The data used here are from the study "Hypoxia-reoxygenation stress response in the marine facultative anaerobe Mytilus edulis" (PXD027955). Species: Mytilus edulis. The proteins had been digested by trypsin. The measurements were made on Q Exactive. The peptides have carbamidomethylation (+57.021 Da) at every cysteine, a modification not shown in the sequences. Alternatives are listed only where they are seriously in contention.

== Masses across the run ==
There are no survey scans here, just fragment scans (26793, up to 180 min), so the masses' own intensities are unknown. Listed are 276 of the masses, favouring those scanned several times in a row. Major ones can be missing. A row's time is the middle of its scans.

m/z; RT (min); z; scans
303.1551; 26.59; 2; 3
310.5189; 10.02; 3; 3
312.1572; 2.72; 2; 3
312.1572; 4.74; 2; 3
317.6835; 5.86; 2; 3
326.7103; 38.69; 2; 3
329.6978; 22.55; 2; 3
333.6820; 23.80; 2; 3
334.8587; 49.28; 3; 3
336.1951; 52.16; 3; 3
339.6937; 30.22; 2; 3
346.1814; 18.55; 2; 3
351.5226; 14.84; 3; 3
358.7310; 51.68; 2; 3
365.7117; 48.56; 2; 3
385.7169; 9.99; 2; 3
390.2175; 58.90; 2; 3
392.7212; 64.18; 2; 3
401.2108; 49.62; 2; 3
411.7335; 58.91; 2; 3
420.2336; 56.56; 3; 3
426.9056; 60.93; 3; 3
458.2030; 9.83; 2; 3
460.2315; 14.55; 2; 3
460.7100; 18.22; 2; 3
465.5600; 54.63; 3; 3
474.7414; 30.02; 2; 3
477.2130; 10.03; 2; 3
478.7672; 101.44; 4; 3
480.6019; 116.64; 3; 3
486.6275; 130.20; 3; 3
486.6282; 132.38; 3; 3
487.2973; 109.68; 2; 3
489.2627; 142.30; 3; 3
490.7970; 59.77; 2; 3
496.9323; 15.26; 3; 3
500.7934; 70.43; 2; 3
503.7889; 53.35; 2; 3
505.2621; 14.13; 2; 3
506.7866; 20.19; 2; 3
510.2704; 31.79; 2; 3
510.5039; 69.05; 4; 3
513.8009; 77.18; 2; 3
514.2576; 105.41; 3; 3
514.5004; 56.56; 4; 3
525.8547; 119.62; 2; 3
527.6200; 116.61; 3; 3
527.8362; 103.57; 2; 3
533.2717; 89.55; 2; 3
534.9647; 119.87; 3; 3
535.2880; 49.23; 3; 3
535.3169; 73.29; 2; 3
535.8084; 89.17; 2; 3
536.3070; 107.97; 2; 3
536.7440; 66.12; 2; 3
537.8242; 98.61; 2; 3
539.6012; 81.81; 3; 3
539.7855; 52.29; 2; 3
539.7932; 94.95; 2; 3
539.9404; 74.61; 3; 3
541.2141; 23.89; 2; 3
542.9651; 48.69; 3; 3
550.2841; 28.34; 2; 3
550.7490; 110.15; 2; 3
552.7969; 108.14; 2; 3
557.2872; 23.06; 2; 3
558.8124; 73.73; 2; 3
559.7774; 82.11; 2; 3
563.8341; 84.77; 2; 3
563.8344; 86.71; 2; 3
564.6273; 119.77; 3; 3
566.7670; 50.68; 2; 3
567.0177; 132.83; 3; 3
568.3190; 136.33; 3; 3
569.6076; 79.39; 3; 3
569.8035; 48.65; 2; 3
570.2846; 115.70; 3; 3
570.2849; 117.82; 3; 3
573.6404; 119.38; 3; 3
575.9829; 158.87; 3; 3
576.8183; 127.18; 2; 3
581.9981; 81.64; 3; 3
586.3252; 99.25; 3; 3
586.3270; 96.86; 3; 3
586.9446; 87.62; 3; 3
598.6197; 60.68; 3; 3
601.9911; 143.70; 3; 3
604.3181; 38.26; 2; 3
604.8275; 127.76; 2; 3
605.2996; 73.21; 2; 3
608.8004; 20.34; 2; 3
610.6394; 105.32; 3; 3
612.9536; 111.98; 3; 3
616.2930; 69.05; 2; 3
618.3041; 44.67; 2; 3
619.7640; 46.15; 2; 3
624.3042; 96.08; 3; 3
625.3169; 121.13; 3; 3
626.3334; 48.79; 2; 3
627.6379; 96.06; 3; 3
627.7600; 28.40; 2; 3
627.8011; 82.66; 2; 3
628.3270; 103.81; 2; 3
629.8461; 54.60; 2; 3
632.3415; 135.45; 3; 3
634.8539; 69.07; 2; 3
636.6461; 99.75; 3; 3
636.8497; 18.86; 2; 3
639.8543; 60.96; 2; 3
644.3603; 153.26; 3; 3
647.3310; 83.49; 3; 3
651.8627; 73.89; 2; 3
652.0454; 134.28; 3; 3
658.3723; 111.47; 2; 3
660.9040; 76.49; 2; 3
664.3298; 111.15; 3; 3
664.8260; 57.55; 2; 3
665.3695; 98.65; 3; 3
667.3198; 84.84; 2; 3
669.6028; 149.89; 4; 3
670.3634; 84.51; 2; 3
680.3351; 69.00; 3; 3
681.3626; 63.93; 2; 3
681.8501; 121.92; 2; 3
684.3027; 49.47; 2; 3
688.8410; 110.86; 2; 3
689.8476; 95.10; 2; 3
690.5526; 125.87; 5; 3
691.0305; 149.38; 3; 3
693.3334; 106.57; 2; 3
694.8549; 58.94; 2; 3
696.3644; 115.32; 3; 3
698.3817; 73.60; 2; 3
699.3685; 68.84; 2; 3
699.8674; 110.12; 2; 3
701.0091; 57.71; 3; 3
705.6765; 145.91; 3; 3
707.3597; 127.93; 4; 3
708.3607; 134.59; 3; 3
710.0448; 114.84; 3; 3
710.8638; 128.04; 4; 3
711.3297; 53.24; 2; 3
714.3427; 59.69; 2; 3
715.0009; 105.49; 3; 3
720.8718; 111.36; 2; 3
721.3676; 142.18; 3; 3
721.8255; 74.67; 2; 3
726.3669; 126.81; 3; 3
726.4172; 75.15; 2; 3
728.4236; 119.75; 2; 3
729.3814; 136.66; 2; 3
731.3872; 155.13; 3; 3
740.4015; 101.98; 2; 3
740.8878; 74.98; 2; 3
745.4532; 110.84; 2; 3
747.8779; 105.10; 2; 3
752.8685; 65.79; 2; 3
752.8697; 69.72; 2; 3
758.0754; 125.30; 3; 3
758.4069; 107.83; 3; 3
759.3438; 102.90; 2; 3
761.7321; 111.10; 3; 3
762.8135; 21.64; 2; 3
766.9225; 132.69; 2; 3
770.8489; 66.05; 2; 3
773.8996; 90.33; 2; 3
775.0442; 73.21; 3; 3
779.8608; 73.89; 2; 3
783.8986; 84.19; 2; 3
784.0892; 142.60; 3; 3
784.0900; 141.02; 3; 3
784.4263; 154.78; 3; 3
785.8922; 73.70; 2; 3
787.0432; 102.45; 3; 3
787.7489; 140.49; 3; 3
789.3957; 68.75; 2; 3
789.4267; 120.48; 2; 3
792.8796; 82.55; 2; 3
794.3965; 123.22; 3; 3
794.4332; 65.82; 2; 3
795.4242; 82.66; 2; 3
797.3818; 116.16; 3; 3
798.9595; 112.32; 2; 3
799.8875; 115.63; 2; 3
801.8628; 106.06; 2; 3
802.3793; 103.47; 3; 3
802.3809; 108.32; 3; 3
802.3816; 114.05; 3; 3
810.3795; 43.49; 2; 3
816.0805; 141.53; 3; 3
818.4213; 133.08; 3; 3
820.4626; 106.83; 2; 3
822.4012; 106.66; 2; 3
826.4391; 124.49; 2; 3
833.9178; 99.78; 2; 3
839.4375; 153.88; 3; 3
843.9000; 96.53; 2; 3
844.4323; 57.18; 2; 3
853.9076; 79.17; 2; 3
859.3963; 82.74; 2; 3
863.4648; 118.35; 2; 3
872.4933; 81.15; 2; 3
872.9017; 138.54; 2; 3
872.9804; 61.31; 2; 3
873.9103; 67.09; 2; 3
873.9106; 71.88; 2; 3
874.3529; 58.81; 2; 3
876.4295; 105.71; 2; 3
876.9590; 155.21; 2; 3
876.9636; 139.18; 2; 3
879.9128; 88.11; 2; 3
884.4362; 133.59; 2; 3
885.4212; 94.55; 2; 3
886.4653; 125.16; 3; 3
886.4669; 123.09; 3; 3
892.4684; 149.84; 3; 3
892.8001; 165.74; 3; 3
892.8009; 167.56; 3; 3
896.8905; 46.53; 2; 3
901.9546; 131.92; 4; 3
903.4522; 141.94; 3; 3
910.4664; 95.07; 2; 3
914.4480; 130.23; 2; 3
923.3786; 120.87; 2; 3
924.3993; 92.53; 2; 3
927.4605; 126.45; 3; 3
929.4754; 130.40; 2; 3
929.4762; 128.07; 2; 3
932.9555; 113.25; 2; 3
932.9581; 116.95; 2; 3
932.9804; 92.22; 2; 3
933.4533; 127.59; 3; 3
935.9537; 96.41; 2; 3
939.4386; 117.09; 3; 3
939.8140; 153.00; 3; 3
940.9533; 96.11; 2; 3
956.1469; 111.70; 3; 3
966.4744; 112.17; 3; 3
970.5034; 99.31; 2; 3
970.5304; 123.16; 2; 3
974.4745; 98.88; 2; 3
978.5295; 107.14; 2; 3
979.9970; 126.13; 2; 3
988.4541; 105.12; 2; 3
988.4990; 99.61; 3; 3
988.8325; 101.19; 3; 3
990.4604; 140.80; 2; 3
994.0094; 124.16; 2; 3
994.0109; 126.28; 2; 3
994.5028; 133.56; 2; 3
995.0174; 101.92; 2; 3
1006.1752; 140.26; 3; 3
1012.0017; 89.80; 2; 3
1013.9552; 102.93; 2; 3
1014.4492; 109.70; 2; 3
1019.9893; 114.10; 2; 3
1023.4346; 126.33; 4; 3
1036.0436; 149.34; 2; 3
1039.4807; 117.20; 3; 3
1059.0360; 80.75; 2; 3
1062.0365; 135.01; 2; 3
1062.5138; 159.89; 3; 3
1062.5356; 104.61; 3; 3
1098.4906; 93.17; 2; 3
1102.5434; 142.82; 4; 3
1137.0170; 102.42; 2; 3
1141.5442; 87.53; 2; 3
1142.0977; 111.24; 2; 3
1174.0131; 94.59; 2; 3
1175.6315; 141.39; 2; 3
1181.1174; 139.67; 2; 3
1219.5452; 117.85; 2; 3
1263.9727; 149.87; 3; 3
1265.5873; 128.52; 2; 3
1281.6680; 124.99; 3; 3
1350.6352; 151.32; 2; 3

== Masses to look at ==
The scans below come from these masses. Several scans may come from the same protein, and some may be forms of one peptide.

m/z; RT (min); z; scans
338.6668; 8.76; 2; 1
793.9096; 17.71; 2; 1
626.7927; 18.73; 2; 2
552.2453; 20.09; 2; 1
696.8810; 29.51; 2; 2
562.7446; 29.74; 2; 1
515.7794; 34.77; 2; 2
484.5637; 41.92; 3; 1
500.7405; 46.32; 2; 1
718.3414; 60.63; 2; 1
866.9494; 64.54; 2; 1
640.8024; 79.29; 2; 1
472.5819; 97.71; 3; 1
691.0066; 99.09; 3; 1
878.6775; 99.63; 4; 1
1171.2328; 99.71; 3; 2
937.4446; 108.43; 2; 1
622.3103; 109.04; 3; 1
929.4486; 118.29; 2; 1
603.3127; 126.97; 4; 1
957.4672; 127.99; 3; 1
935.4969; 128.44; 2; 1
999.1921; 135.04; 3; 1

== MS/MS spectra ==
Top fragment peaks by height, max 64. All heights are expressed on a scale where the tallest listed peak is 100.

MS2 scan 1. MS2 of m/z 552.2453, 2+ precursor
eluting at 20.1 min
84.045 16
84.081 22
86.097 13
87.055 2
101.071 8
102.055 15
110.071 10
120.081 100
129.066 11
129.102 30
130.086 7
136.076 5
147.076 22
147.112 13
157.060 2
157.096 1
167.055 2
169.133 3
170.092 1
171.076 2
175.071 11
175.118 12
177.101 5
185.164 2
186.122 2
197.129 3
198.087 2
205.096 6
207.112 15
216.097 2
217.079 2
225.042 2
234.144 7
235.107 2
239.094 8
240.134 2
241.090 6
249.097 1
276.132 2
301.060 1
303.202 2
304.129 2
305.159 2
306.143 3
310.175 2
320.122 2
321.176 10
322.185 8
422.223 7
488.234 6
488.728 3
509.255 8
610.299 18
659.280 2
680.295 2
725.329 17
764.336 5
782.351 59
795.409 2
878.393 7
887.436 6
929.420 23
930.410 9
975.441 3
Assignments: 147.112 y1, 234.144 y2, 321.176 y3, 422.223 y4, 509.255 y5, 610.299 y6, 725.329 y7, 782.351 y8, 929.420 y9, 175.071 b2, 129.102 y1-H2O, 130.086 y1-NH3, 764.336 y8-H2O, 157.060 b2-H2O, 304.129 b3-H2O, 147.076 a2, 177.101 int(FG-CO), 205.096 int(FG), 207.112 int(SF-CO), 217.079 int(DT), 235.107 int(SF), 320.122 int(FGD), 84.081 imm(K-NH3), 120.081 imm(F)
Shortlist:
1. SSFGDTSTSSK, 99%
Protein: EPS15 (MEDL_4772, A0A8S3PZB6)

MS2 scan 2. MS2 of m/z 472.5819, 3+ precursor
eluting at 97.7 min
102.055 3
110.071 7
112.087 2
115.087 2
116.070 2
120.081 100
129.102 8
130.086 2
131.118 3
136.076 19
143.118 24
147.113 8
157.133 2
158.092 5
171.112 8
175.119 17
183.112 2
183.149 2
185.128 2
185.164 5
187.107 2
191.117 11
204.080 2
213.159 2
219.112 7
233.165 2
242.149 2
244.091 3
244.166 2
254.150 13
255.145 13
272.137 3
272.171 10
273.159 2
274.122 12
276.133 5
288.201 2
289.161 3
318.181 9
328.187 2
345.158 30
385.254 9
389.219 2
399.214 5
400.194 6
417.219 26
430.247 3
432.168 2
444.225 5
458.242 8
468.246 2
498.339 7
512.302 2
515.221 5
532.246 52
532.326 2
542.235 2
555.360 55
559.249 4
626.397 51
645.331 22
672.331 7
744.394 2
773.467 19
Assignments: 175.119 y1, 289.161 y2, 417.219 y3, 532.246 y4, 645.331 y5, 744.394 y6, 274.122 b2, 345.158 b3, 458.242 b4, 672.331 b6, 158.092 y1-NH3, 272.137 y2-NH3, 400.194 y3-NH3, 515.221 y4-NH3, 430.247 a4, 328.187 int(IVD), 444.225 int(CAIV), 112.087 imm(R-NH3)
Shortlist:
1. LCAIVDVIDQNR, 99%
Protein: Large ribosomal subunit protein eL14 (MEDL_40160, A0A8S3T0N7)

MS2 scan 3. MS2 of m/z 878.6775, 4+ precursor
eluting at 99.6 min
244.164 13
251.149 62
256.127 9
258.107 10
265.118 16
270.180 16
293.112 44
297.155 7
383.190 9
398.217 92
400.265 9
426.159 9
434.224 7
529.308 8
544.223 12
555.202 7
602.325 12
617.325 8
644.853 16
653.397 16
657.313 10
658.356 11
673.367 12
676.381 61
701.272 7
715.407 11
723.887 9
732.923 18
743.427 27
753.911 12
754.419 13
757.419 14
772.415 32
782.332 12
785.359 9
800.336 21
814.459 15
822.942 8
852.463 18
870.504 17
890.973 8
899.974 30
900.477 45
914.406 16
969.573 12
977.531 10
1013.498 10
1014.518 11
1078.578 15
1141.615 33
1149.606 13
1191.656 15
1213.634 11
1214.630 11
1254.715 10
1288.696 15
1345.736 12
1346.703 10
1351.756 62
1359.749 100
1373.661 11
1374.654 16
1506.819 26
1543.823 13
Assignments: 602.325 y5, 715.407 y6, 852.463 y7, 1191.656 y10, 1288.696 y11, 644.853 y11^2, 1345.736 y12, 673.367 y12^2, 723.887 y13^2, 1543.823 y14, 772.415 y14^2, 822.942 y15^2, 899.974 y17^2, 258.107 b2, 701.272 b6, 800.336 b7, 890.973 y17-H2O^2, 426.159 b4-H2O, 555.202 b5-H2O, 782.332 b7-H2O, 256.127 int(PGT), 544.223 int(PSTEE), 657.313 int(PSTEEL), 900.477 y17^2+i
Shortlist:
1. EQGEEQVPSTEELQEPGTPTGPPLEHIQEIGR, 90%
Protein: BAX (MEDL_7787, A0A8S3Q714)

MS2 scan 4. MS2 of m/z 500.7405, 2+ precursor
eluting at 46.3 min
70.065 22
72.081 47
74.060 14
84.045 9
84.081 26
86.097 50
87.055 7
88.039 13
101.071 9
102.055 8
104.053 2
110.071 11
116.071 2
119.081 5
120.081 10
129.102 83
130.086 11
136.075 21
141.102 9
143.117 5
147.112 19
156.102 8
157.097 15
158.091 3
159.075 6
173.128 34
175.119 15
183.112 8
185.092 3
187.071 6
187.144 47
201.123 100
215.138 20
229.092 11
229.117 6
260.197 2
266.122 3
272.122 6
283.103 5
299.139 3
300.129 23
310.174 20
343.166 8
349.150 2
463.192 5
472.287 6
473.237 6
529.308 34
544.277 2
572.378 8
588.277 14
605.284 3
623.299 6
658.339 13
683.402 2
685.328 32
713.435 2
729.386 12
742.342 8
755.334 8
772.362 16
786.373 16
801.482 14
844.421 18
Assignments: 147.112 y1, 310.174 y2, 473.237 y3, 544.277 y4, 772.362 y6, 229.117 b2, 343.166 b3, 129.102 y1-H2O, 130.086 y1-NH3, 755.334 y6-NH3, 88.039 a1, 201.123 a2, 300.129 int(NNA), 349.150 int(NAY), 463.192 int(NNAY), 84.081 imm(K-NH3), 86.097 imm(L/I), 87.055 imm(N), 136.075 imm(Y)
Shortlist:
1. DINNAYYK, 99%
Protein: J domain-containing protein (MEDL_1319, A0A8S3PPS7)

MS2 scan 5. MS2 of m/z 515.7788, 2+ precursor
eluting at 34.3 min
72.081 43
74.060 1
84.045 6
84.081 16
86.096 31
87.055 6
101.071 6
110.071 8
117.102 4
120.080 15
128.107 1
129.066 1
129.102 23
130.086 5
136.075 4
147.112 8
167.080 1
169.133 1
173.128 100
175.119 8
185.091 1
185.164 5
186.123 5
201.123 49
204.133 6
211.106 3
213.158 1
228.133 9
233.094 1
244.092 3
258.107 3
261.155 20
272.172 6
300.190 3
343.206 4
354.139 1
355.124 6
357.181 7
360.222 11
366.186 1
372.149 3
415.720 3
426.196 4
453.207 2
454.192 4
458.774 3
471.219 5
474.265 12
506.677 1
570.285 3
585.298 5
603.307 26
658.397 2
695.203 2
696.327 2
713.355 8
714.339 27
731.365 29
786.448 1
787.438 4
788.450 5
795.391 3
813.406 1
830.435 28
Assignments: 147.112 y1, 204.133 y2, 261.155 y3, 360.222 y4, 474.265 y5, 603.307 y6, 731.365 y7, 366.186 y7^2, 830.435 y8, 415.720 y8^2, 201.123 b2, 300.190 b3, 129.102 y1-H2O, 130.086 y1-NH3, 186.123 y2-H2O, 585.298 y6-H2O, 713.355 y7-H2O, 714.339 y7-NH3, 357.181 y7-H2O^2, 813.406 y8-NH3, 173.128 a2, 185.164 int(LV-CO), 213.158 int(LV), 228.133 int(VQ), 244.092 int(EN), 258.107 int(QE), 354.139 int(QEN-H2O), 372.149 int(QEN), 471.219 int(VQEN), 72.081 imm(V), 84.045 imm(E-H2O), 84.081 imm(K-NH3), 86.096 imm(L/I), 87.055 imm(N), 101.071 imm(Q)
Shortlist:
1. SLVQENVGGK, 99%
Protein: STAS domain-containing protein (MEDL_20594, A0A8S3RGW0)

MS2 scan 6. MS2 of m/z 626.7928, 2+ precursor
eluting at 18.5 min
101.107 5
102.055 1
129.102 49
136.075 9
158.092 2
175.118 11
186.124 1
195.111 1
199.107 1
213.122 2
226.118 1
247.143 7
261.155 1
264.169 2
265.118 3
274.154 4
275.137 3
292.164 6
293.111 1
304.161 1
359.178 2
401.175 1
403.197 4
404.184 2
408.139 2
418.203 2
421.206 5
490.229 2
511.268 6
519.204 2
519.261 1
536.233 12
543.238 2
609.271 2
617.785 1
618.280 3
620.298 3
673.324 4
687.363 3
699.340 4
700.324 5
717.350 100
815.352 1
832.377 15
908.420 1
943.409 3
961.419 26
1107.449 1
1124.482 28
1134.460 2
Assignments: 175.118 y1, 304.161 y2, 418.203 y3, 620.298 y5, 717.350 y6, 359.178 y6^2, 832.377 y7, 961.419 y8, 1124.482 y9, 292.164 b2, 421.206 b3, 536.233 b4, 158.092 y1-NH3, 401.175 y3-NH3, 699.340 y6-H2O, 700.324 y6-NH3, 815.352 y7-NH3, 943.409 y8-H2O, 1107.449 y9-NH3, 274.154 b2-H2O, 275.137 b2-NH3, 403.197 b3-H2O, 404.184 b3-NH3, 519.204 b4-NH3, 101.107 a1, 264.169 a2, 617.785 precursor-H2O^2, 618.280 precursor-NH3^2, 199.107 int(PT), 265.118 int(YE-CO), 293.111 int(YE), 408.139 int(YED), 543.238 int(PTTNE), 102.055 imm(E), 136.075 imm(Y)
Shortlist:
1. KYEDPTTNER, 99%
Protein: Single-stranded DNA-binding protein (MEDL_68606, A0A8S3VKU0)

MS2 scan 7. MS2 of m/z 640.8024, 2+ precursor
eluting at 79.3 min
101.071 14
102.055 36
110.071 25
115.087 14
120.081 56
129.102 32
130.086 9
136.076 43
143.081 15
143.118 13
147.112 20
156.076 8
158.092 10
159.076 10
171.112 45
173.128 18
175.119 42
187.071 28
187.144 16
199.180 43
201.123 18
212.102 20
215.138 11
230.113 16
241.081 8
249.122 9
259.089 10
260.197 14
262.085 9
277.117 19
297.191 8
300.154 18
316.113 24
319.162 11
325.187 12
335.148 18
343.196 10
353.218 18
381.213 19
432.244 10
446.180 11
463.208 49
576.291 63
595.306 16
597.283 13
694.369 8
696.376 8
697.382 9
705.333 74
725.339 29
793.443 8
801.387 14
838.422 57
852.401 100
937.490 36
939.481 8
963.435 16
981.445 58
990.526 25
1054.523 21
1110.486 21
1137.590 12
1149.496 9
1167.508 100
Assignments: 175.119 y1, 335.148 y2, 463.208 y3, 576.291 y4, 705.333 y5, 852.401 y6, 981.445 y7, 1110.486 y8, 1167.508 y9, 171.112 b2, 300.154 b3, 158.092 y1-NH3, 446.180 y3-NH3, 963.435 y7-H2O, 1149.496 y9-H2O, 143.118 a2, 159.076 int(GE-CO), 187.071 int(GE), 249.122 int(EF-CO), 277.117 int(EF), 316.113 int(GEE), 101.071 imm(Q), 102.055 imm(E), 120.081 imm(F)
Shortlist:
1. IGEEFEIQCR, 99%
Protein: FLT1 (MEDL_3448, A0A8S3PZ76)

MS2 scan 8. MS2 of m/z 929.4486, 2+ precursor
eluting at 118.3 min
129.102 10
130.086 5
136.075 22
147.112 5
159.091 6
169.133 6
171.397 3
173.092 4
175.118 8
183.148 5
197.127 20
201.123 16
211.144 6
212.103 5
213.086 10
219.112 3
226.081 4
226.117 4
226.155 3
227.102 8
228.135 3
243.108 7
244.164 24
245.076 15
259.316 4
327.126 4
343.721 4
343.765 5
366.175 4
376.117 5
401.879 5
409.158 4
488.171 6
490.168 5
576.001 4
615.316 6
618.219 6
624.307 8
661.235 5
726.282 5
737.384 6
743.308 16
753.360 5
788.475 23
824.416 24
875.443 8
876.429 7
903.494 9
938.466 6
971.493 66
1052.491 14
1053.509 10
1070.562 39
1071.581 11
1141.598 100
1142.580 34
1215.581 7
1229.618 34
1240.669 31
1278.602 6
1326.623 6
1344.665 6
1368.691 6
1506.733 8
Assignments: 175.118 y1, 624.307 y5, 737.384 y6, 824.416 y7, 971.493 y8, 1070.562 y9, 1141.598 y10, 1240.669 y11, 245.076 b2, 376.117 b3, 618.219 b5, 173.092 int(AT), 201.123 int(SL), 228.135 int(QV), 243.108 int(NQ), 136.075 imm(Y)
Shortlist:
1. EDMNQVAVFSLATNYR, 98%
Protein: Single-stranded DNA-binding protein (MEDL_68606, A0A8S3VKU0)

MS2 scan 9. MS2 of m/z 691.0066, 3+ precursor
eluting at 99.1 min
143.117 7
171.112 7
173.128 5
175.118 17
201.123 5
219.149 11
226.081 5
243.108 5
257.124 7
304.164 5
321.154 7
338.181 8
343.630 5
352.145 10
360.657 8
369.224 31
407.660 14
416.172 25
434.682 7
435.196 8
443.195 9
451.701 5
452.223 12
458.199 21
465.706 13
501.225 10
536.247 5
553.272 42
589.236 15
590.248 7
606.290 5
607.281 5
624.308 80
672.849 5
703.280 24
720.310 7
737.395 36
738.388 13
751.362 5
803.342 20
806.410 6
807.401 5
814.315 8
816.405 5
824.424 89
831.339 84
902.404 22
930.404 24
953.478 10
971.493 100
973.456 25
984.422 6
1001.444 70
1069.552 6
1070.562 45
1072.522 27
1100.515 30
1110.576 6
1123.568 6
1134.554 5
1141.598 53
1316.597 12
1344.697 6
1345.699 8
Against scan 8, the neutral mass is about 213.12 Da heavier. Recurring here: that scan's y1, y5, y6, y7, y8, y9 and y10. Shifted by that mass: that scan's b2 to 458.199 (b4 here), b3 to 589.236 (b5 here), b5 to 831.339 (b7 here).
Assignments: 175.118 y1, 338.181 y2, 452.223 y3, 553.272 y4, 624.308 y5, 737.395 y6, 824.424 y7, 971.493 y8, 1070.562 y9, 1141.598 y10, 807.401 y14^2, 458.199 b4, 589.236 b5, 703.280 b6, 352.145 b6^2, 831.339 b7, 416.172 b7^2, 930.404 b8, 465.706 b8^2, 1001.444 b9, 501.225 b9^2, 1100.515 b10, 321.154 y2-NH3, 435.196 y3-NH3, 536.247 y4-NH3, 607.281 y5-NH3, 806.410 y7-H2O, 953.478 y8-H2O, 343.630 b6-NH3^2, 814.315 b7-NH3, 407.660 b7-NH3^2, 984.422 b9-NH3, 1316.597 b12-H2O, 751.362 b14-NH3^2, 803.342 a7, 973.456 a9, 1072.522 a10, 143.117 int(VA-CO), 171.112 int(VA), 173.128 int(SL-CO), 201.123 int(SL), 243.108 int(NQ)
Shortlist:
1. GREDMNQVAVFSLATNYR, 99%
Protein: Single-stranded DNA-binding protein (MEDL_68606, A0A8S3VKU0)

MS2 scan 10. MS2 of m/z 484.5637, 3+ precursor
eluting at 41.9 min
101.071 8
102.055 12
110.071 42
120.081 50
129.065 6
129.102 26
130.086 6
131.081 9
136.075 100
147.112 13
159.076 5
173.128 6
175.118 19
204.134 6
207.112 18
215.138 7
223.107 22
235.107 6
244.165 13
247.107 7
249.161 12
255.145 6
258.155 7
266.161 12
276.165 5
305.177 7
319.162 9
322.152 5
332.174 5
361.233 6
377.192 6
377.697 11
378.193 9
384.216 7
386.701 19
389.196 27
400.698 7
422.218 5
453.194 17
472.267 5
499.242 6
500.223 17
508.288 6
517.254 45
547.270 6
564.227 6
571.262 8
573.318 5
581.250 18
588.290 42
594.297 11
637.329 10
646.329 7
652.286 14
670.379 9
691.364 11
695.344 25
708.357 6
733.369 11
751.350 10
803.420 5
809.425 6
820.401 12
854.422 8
Assignments: 175.118 y1, 322.152 y2, 453.194 y3, 581.250 y4, 652.286 y5, 266.161 b2, 508.288 b4, 637.329 b5, 400.698 b6^2, 258.155 y2-CH4SO, 389.196 y3-CH4SO, 517.254 y4-CH4SO, 564.227 y4-NH3, 588.290 y5-CH4SO, 751.350 y6-CH4SO, 361.233 b3-H2O, 101.071 imm(Q), 102.055 imm(E), 110.071 imm(H), 136.075 imm(Y)
Shortlist:
1. HKLEEYAQMM[+15.9949]R, 85%
2. HKLEEYAQM[+15.9949]MR, 10%
Protein: UspA domain-containing protein (MEDL_14608, A0A8S3QYF4)

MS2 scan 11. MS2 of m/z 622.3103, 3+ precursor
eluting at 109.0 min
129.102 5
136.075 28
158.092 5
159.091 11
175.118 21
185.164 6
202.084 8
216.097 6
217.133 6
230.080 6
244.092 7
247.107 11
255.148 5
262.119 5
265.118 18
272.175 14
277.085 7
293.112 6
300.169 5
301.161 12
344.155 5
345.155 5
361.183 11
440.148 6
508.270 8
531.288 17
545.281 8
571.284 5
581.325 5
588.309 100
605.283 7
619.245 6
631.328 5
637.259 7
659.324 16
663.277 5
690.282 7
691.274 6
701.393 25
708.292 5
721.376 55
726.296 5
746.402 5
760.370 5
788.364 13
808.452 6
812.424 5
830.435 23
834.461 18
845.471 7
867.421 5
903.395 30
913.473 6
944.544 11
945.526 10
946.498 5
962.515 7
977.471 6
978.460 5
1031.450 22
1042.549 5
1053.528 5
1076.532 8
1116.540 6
Assignments: 175.118 y1, 508.270 y3, 721.376 y5, 834.461 y6, 962.515 y7, 301.161 b3, 545.281 b5, 659.324 b6, 788.364 b7, 903.395 b8, 1031.450 b9, 158.092 y1-NH3, 605.283 y4-NH3, 631.328 a6, 760.370 a7, 159.091 imm(W)
Shortlist:
1. SGRPFNEDQIVNWFR, 99%
Protein: non-specific serine/threonine protein kinase (MEDL_17241, A0A8S3R7B0)

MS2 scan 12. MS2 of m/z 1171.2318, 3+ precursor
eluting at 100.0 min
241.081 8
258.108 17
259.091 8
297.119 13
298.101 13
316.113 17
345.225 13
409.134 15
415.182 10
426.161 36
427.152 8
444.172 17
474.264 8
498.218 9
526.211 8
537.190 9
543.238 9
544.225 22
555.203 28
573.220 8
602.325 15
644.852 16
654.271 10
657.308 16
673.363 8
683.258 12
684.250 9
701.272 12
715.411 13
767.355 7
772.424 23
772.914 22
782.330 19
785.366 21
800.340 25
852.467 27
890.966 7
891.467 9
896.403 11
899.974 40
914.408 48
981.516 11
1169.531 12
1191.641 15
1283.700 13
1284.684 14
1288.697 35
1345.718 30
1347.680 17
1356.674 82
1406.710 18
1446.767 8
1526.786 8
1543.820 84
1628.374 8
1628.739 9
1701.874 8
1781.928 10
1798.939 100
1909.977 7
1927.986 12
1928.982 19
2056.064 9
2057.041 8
Same neutral mass as scan 3, in a different charge state and at about the same time. The peaks in common include scan 3's y7, y10, y11, y11^2, y12, y12^2, y14 and y17^2.
Assignments: 345.225 y3, 474.264 y4, 602.325 y5, 715.411 y6, 852.467 y7, 981.516 y8, 1191.641 y10, 1288.697 y11, 644.852 y11^2, 1345.718 y12, 673.363 y12^2, 1446.767 y13, 1543.820 y14, 1701.874 y16, 1798.939 y17, 899.974 y17^2, 1927.986 y18, 1356.674 y25^2, 258.108 b2, 444.172 b4, 701.272 b6, 800.340 b7, 1526.786 y14-NH3, 1781.928 y17-NH3, 890.966 y17-H2O^2, 891.467 y17-NH3^2, 1909.977 y18-H2O, 1347.680 y25-H2O^2, 241.081 b2-NH3, 297.119 b3-H2O, 298.101 b3-NH3, 426.161 b4-H2O, 555.203 b5-H2O, 683.258 b6-H2O, 684.250 b6-NH3, 782.330 b7-H2O, 259.091 int(EE), 316.113 int(GEE), 415.182 int(PSTE), 544.225 int(PSTEE), 657.308 int(PSTEEL), 1928.982 y18+i
Shortlist:
1. EQGEEQVPSTEELQEPGTPTGPPLEHIQEIGR, 99%
Protein: BAX (MEDL_7787, A0A8S3Q714)

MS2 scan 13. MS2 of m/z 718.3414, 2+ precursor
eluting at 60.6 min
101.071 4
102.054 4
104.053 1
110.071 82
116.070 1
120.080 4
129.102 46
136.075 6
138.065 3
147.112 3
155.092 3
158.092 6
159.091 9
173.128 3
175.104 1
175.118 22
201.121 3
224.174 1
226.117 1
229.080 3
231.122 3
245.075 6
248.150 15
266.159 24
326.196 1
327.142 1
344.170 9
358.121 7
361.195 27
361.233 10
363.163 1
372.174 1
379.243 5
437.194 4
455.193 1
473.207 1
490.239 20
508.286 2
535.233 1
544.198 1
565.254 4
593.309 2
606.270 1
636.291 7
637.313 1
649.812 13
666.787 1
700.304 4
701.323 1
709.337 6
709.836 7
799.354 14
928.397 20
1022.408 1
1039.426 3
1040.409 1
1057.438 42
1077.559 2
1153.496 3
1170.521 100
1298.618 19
Compared with scan 10, the neutral mass is about 16.00 Da lighter. The peaks in common include that scan's b2, b4 and y1. Shifted by that mass: that scan's y3 to 437.194, y4 to 565.254, y5 to 636.291.
Assignments: 175.118 y1, 437.194 y3, 565.254 y4, 636.291 y5, 799.354 y6, 928.397 y7, 1057.438 y8, 1170.521 y9, 1298.618 y10, 649.812 y10^2, 266.159 b2, 379.243 b3, 508.286 b4, 158.092 y1-NH3, 1039.426 y8-H2O, 1040.409 y8-NH3, 1153.496 y9-NH3, 248.150 b2-H2O, 361.233 b3-H2O, 709.337 precursor-H2O^2, 363.163 int(YAQ), 372.174 int(LEE), 535.233 int(LEEY), 101.071 imm(Q), 102.054 imm(E), 104.053 imm(M), 110.071 imm(H), 136.075 imm(Y), 709.836 precursor-H2O^2+i
Shortlist:
1. HKLEEYAQMMR, 99%
Protein: UspA domain-containing protein (MEDL_14608, A0A8S3QYF4)

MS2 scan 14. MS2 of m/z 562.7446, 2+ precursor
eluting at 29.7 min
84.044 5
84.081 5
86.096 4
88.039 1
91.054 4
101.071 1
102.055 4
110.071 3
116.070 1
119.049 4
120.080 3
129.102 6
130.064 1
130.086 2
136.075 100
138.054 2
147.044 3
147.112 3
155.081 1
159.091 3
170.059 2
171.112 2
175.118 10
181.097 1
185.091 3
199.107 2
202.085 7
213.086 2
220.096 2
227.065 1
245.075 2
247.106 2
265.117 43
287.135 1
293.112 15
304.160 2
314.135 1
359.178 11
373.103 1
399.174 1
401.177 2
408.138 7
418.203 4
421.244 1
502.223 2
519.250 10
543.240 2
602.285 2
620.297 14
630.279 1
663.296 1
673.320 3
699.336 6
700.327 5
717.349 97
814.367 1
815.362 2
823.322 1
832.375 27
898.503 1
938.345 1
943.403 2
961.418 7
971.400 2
Relative to scan 6, the neutral mass is about 128.10 Da lighter. Shared peaks include that scan's y1, y2, y3, y5, y6, y6^2, y7 and y8. Shifted by that mass: that scan's b3 to 293.112 (b2 here), b4 to 408.138 (b3 here).
Assignments: 175.118 y1, 304.160 y2, 418.203 y3, 519.250 y4, 620.297 y5, 717.349 y6, 359.178 y6^2, 832.375 y7, 961.418 y8, 293.112 b2, 408.138 b3, 287.135 y2-NH3, 401.177 y3-NH3, 502.223 y4-NH3, 602.285 y5-H2O, 699.336 y6-H2O, 700.327 y6-NH3, 814.367 y7-H2O, 943.403 y8-H2O, 265.117 a2, 171.112 int(PT-CO), 181.097 int(PT-H2O), 185.091 int(DP-CO), 199.107 int(PT), 213.086 int(DP), 227.065 int(ED-H2O), 245.075 int(ED), 314.135 int(DPT), 543.240 int(PTTNE), 84.044 imm(E-H2O), 88.039 imm(D), 102.055 imm(E), 136.075 imm(Y)
Shortlist:
1. YEDPTTNER, 99%
Protein: Single-stranded DNA-binding protein (MEDL_68606, A0A8S3VKU0)

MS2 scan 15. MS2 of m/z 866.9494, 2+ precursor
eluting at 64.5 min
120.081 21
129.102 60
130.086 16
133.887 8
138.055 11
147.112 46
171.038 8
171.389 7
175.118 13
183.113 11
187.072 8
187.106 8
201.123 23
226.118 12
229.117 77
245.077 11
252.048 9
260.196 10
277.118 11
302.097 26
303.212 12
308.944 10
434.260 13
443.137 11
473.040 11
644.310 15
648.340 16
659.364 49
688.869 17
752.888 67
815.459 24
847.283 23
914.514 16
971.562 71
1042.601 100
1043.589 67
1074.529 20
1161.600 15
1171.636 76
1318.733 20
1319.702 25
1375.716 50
Assignments: 147.112 y1, 260.196 y2, 434.260 y4, 659.364 y6, 815.459 y7, 971.562 y9, 1042.601 y10, 1171.636 y11, 1375.716 y13, 752.888 y14^2, 229.117 b2, 1074.529 b10, 129.102 y1-H2O, 130.086 y1-NH3, 201.123 a2, 187.072 int(EG), 226.118 int(PQ), 245.077 int(DE), 277.118 int(FE), 302.097 int(DEG), 120.081 imm(F)
Shortlist:
1. LDEGFEAGVRPQSSLK, 99%
Protein: STAS domain-containing protein (MEDL_20594, A0A8S3RGW0)

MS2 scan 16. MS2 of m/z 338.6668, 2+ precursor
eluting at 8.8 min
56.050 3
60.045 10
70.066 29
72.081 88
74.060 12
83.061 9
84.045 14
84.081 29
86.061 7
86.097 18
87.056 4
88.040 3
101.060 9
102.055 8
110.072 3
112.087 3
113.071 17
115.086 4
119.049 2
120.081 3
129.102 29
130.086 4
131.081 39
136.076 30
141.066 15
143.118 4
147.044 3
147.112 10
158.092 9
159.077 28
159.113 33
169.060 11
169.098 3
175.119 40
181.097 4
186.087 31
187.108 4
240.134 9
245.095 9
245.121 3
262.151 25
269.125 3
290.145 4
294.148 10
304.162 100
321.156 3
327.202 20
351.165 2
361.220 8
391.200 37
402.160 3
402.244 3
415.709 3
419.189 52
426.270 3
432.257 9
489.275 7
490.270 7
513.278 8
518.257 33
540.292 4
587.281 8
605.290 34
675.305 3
Assignments: none made
Shortlist: not identified

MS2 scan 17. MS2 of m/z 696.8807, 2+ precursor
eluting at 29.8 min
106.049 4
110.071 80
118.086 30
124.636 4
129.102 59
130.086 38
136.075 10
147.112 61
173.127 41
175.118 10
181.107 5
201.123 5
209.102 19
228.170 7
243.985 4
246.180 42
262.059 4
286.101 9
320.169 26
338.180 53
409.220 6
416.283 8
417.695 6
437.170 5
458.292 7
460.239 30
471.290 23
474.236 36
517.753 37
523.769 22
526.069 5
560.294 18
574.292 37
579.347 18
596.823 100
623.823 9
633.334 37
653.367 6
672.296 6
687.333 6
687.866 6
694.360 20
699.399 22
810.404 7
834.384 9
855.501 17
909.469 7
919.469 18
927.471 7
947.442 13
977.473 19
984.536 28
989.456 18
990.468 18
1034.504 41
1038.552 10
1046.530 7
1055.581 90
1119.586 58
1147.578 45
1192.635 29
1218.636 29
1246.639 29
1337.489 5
Assignments: 147.112 y1, 246.180 y2, 416.283 y4, 699.399 y7, 855.501 y8, 984.536 y9, 1055.581 y10, 1192.635 y11, 596.823 y11^2, 653.367 y12^2, 201.123 b2, 338.180 b3, 409.220 b4, 694.360 b6, 977.473 b9, 1034.504 b10, 517.753 b10^2, 1147.578 b11, 574.292 b11^2, 1246.639 b12, 623.823 b12^2, 129.102 y1-H2O, 130.086 y1-NH3, 228.170 y2-H2O, 1038.552 y10-NH3, 320.169 b3-H2O, 173.127 a2, 1119.586 a11, 687.866 precursor-H2O^2, 181.107 int(HA-CO), 209.102 int(HA), 110.071 imm(H)
Shortlist:
1. SIHAERPGEGIVK, 99%
Protein: UspA domain-containing protein (MEDL_14608, A0A8S3QYF4)

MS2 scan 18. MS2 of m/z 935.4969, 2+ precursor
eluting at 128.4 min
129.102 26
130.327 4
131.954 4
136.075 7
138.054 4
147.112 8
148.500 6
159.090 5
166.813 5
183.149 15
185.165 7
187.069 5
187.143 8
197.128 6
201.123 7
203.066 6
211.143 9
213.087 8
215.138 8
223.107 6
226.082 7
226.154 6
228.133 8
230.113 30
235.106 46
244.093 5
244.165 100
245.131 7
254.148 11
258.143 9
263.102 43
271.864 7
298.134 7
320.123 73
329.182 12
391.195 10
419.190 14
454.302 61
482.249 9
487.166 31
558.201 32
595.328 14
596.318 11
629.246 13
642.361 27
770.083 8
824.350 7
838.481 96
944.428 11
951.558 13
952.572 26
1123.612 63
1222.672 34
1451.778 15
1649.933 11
Assignments: 147.112 y1, 244.165 y2, 454.302 y4, 642.361 y6, 838.481 y8, 951.558 y9, 1123.612 y11, 1222.672 y12, 1451.778 y14, 263.102 b2, 320.123 b3, 419.190 b4, 129.102 y1-H2O, 226.154 y2-H2O, 235.106 a2, 391.195 a4, 183.149 int(IP-CO), 197.128 int(PV), 201.123 int(VT), 211.143 int(IP), 228.133 int(QV), 230.113 int(TQ), 254.148 int(PVG), 258.143 int(GVT), 329.182 int(VTQ), 595.328 int(PVGMPI)
Shortlist:
1. DFGVTQVGDIPVGMPIPK, 99%
Protein: STAS domain-containing protein (MEDL_20594, A0A8S3RGW0)

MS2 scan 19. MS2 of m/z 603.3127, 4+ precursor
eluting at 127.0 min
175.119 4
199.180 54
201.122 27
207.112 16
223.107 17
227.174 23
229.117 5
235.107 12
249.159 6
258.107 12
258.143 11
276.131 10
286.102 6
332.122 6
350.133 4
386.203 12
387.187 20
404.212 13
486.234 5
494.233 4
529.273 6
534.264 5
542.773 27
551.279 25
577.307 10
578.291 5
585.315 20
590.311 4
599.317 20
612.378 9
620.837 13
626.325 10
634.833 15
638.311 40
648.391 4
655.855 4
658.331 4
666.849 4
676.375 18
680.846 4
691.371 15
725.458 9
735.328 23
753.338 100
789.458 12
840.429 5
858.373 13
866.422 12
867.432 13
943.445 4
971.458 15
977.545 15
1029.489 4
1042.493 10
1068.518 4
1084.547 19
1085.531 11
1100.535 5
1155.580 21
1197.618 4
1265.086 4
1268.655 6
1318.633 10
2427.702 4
Assignments: 404.212 y3, 551.279 y4, 638.311 y5, 753.338 y6, 866.422 y7, 1029.489 y8, 227.174 b2, 1084.547 b9, 542.773 b9^2, 1197.618 b10, 599.317 b10^2, 655.855 b11^2, 691.371 b12^2, 258.143 y2-H2O, 386.203 y3-H2O, 387.187 y3-NH3, 735.328 y6-H2O, 590.311 b10-H2O^2, 199.180 a2, 201.122 int(LS), 207.112 int(AY-CO), 229.117 int(ID), 235.107 int(AY), 258.107 int(QE), 276.131 int(FQ), 332.122 int(SDF-H2O), 350.133 int(SDF), 494.233 int(HENI), 867.432 y7+i
Shortlist:
1. LLSDFKHENIIAYIDSFQEK, 99%
Protein: non-specific serine/threonine protein kinase (MEDL_17241, A0A8S3R7B0)

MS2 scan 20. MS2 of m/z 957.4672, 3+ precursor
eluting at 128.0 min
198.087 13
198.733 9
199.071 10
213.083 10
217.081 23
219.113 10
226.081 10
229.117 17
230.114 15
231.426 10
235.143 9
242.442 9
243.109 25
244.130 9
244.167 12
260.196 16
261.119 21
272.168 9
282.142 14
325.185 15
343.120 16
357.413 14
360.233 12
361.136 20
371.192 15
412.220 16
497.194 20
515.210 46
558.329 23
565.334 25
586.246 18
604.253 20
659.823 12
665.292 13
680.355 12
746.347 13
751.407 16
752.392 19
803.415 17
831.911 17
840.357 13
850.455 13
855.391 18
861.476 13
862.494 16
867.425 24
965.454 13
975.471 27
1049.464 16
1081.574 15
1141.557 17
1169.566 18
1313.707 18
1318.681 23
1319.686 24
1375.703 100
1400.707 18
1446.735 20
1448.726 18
Assignments: 260.196 y2, 565.334 y5, 680.355 y6, 751.407 y7, 850.455 y8, 1318.681 y12, 1375.703 y13, 1446.735 y14, 831.911 y16^2, 867.425 y17^2, 975.471 y19^2, 1169.566 y23^2, 361.136 b4, 604.253 b7, 343.120 b4-H2O, 515.210 b6-H2O, 586.246 b7-H2O, 199.071 int(TD-H2O), 217.081 int(TD), 219.113 int(AF), 244.130 int(TAA), 1319.686 y12+i
Shortlist:
1. SGTDTAAFGITDATN[+0.9840]AGPFSHVADFSAIK, 80%
2. SGTDTAAFGITDATNAGPFSHVADFSAIK at M+1, 10%
Protein: EPS15 (MEDL_4772, A0A8S3PZB6)

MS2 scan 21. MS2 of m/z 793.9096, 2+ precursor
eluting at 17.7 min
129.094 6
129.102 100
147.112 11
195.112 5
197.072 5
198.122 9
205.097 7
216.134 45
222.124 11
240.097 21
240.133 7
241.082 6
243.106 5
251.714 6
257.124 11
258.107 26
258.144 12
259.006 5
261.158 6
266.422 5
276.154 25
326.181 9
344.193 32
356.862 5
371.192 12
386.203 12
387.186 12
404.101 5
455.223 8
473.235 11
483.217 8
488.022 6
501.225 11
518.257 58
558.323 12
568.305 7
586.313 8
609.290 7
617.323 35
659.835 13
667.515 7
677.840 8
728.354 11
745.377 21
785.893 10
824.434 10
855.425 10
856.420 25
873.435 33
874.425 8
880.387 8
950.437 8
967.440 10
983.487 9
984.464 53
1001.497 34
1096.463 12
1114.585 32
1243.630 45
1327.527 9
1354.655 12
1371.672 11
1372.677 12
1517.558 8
Assignments: 147.112 y1, 276.154 y2, 518.257 y4, 617.323 y5, 745.377 y6, 873.435 y7, 1001.497 y8, 1114.585 y9, 1243.630 y10, 1371.672 y11, 216.134 b2, 344.193 b3, 473.235 b4, 586.313 b5, 129.102 y1-H2O, 258.144 y2-H2O, 386.203 y3-H2O, 387.186 y3-NH3, 501.225 y4-NH3, 728.354 y6-NH3, 855.425 y7-H2O, 856.420 y7-NH3, 983.487 y8-H2O, 984.464 y8-NH3, 1354.655 y11-NH3, 677.840 y11-NH3^2, 198.122 b2-H2O, 326.181 b3-H2O, 455.223 b4-H2O, 568.305 b5-H2O, 824.434 b7-H2O, 558.323 a5, 240.097 int(QE-H2O), 243.106 int(NQ), 257.124 int(QQ), 258.107 int(QE), 371.192 int(QEI), 1372.677 y11+i
Shortlist:
1. SKQEIQQQVNQEK, 99%
Protein: EPS15 (MEDL_4772, A0A8S3PZB6)

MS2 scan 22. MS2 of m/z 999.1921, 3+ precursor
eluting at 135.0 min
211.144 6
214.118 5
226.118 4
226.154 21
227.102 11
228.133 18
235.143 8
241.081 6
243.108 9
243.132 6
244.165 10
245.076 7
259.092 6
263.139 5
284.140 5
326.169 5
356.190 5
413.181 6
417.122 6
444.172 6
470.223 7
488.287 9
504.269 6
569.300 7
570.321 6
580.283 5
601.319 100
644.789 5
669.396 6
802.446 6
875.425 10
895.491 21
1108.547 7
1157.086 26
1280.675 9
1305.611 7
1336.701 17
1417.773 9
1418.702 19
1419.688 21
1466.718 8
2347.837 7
Assignments: 570.321 y4, 669.396 y5, 895.491 y7, 1280.675 y11, 1108.547 y19^2, 1157.086 y20^2, 228.133 b2, 569.300 b5, 326.169 int(PEV), 356.190 int(NQI)
Shortlist:
1. INVNQIPLVNEDDLHSNALPEVFYIK at M+1, 90%
Protein: ZU5 domain-containing protein (MEDL_67283, A0A8S3VFA5)

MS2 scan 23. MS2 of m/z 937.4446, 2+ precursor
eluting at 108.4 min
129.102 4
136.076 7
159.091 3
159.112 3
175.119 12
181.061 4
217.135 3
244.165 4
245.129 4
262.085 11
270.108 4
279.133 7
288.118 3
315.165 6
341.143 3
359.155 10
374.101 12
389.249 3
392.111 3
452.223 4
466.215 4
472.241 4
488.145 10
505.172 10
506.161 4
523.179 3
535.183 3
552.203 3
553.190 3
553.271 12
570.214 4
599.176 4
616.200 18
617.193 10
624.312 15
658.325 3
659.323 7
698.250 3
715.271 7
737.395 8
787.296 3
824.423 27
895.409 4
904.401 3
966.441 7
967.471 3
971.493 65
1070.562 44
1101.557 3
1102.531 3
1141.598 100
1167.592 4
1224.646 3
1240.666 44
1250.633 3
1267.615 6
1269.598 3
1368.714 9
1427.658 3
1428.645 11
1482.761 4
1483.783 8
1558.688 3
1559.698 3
Relative to scan 8, the neutral mass is about 15.99 Da heavier. The peaks in common include scan 8's y1, y5, y6, y7, y8, y9, y10 and y11. Moved by the same mass: scan 8's b3 to 392.111.
Assignments: 175.119 y1, 452.223 y3, 553.271 y4, 624.312 y5, 737.395 y6, 824.423 y7, 971.493 y8, 1070.562 y9, 1141.598 y10, 1240.666 y11, 1368.714 y12, 1482.761 y13, 392.111 b3, 506.161 b4, 374.101 b3-H2O, 488.145 b4-H2O, 570.214 b5-CH4SO, 616.200 b5-H2O, 617.193 b5-NH3, 715.271 b6-H2O, 787.296 b7-NH3, 262.085 int(M[+15.9949]N), 505.172 int(DM[+15.9949]NQ), 136.076 imm(Y)
Shortlist:
1. EDM[+15.9949]NQVAVFSLATNYR, 99%
Protein: Single-stranded DNA-binding protein (MEDL_68606, A0A8S3VKU0)

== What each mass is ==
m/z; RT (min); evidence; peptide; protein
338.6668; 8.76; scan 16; not assigned; -
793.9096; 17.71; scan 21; SKQEIQQQVNQEK; EPS15 (A0A8S3PZB6)
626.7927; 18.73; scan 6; KYEDPTTNER; Single-stranded DNA-binding protein (A0A8S3VKU0)
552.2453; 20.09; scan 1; SSFGDTSTSSK; EPS15 (A0A8S3PZB6)
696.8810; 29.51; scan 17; SIHAERPGEGIVK; UspA domain-containing protein (A0A8S3QYF4)
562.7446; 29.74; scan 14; YEDPTTNER; Single-stranded DNA-binding protein (A0A8S3VKU0)
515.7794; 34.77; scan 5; SLVQENVGGK; STAS domain-containing protein (A0A8S3RGW0)
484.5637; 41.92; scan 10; HKLEEYAQMM[+15.9949]R (site uncertain); UspA domain-containing protein (A0A8S3QYF4)
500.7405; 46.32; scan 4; DINNAYYK; J domain-containing protein (A0A8S3PPS7)
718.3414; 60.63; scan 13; HKLEEYAQMMR; UspA domain-containing protein (A0A8S3QYF4)
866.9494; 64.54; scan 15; LDEGFEAGVRPQSSLK; STAS domain-containing protein (A0A8S3RGW0)
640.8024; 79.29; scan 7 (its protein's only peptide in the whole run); IGEEFEIQCR; FLT1 (A0A8S3PZ76) (rests on one peptide)
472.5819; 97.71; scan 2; LCAIVDVIDQNR; Large ribosomal subunit protein eL14 (A0A8S3T0N7)
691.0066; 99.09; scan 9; GREDMNQVAVFSLATNYR; Single-stranded DNA-binding protein (A0A8S3VKU0)
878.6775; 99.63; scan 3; EQGEEQVPSTEELQEPGTPTGPPLEHIQEIGR; BAX (A0A8S3Q714)
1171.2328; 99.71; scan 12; EQGEEQVPSTEELQEPGTPTGPPLEHIQEIGR; BAX (A0A8S3Q714)
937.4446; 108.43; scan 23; EDM[+15.9949]NQVAVFSLATNYR; Single-stranded DNA-binding protein (A0A8S3VKU0)
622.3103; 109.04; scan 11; SGRPFNEDQIVNWFR; non-specific serine/threonine protein kinase (A0A8S3R7B0)
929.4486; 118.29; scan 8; EDMNQVAVFSLATNYR; Single-stranded DNA-binding protein (A0A8S3VKU0)
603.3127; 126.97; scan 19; LLSDFKHENIIAYIDSFQEK; non-specific serine/threonine protein kinase (A0A8S3R7B0)
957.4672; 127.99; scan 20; SGTDTAAFGITDATN[+0.9840]AGPFSHVADFSAIK (uncertain); EPS15 (A0A8S3PZB6)
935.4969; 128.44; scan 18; DFGVTQVGDIPVGMPIPK; STAS domain-containing protein (A0A8S3RGW0)
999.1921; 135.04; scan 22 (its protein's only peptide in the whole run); INVNQIPLVNEDDLHSNALPEVFYIK at M+1; ZU5 domain-containing protein (A0A8S3VFA5) (rests on one peptide)

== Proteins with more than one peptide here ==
- Scans 1, 20 and 21: 3 peptides of EPS15 (MEDL_4772, A0A8S3PZB6). These scans cover residues 360-388, 536-548 and 662-672 of its 813 residues.
- Scans 5, 15 and 18: 3 peptides of STAS domain-containing protein (MEDL_20594, A0A8S3RGW0). These scans cover residues 104-119, 410-427 and 498-507 of its 842 residues.
- Scans 6, 8, 9, 14 and 23: 4 peptides of Single-stranded DNA-binding protein (MEDL_68606, A0A8S3VKU0). These scans cover residues 50-67 and 116-125 of its 164 residues.
- Scans 10, 13 and 17: 2 peptides of UspA domain-containing protein (MEDL_14608, A0A8S3QYF4). These scans cover residues 82-92 and 102-114 of its 179 residues.
- Scans 11 and 19: 2 peptides of non-specific serine/threonine protein kinase (MEDL_17241, A0A8S3R7B0). These scans cover residues 61-80 and 103-117 of its 465 residues.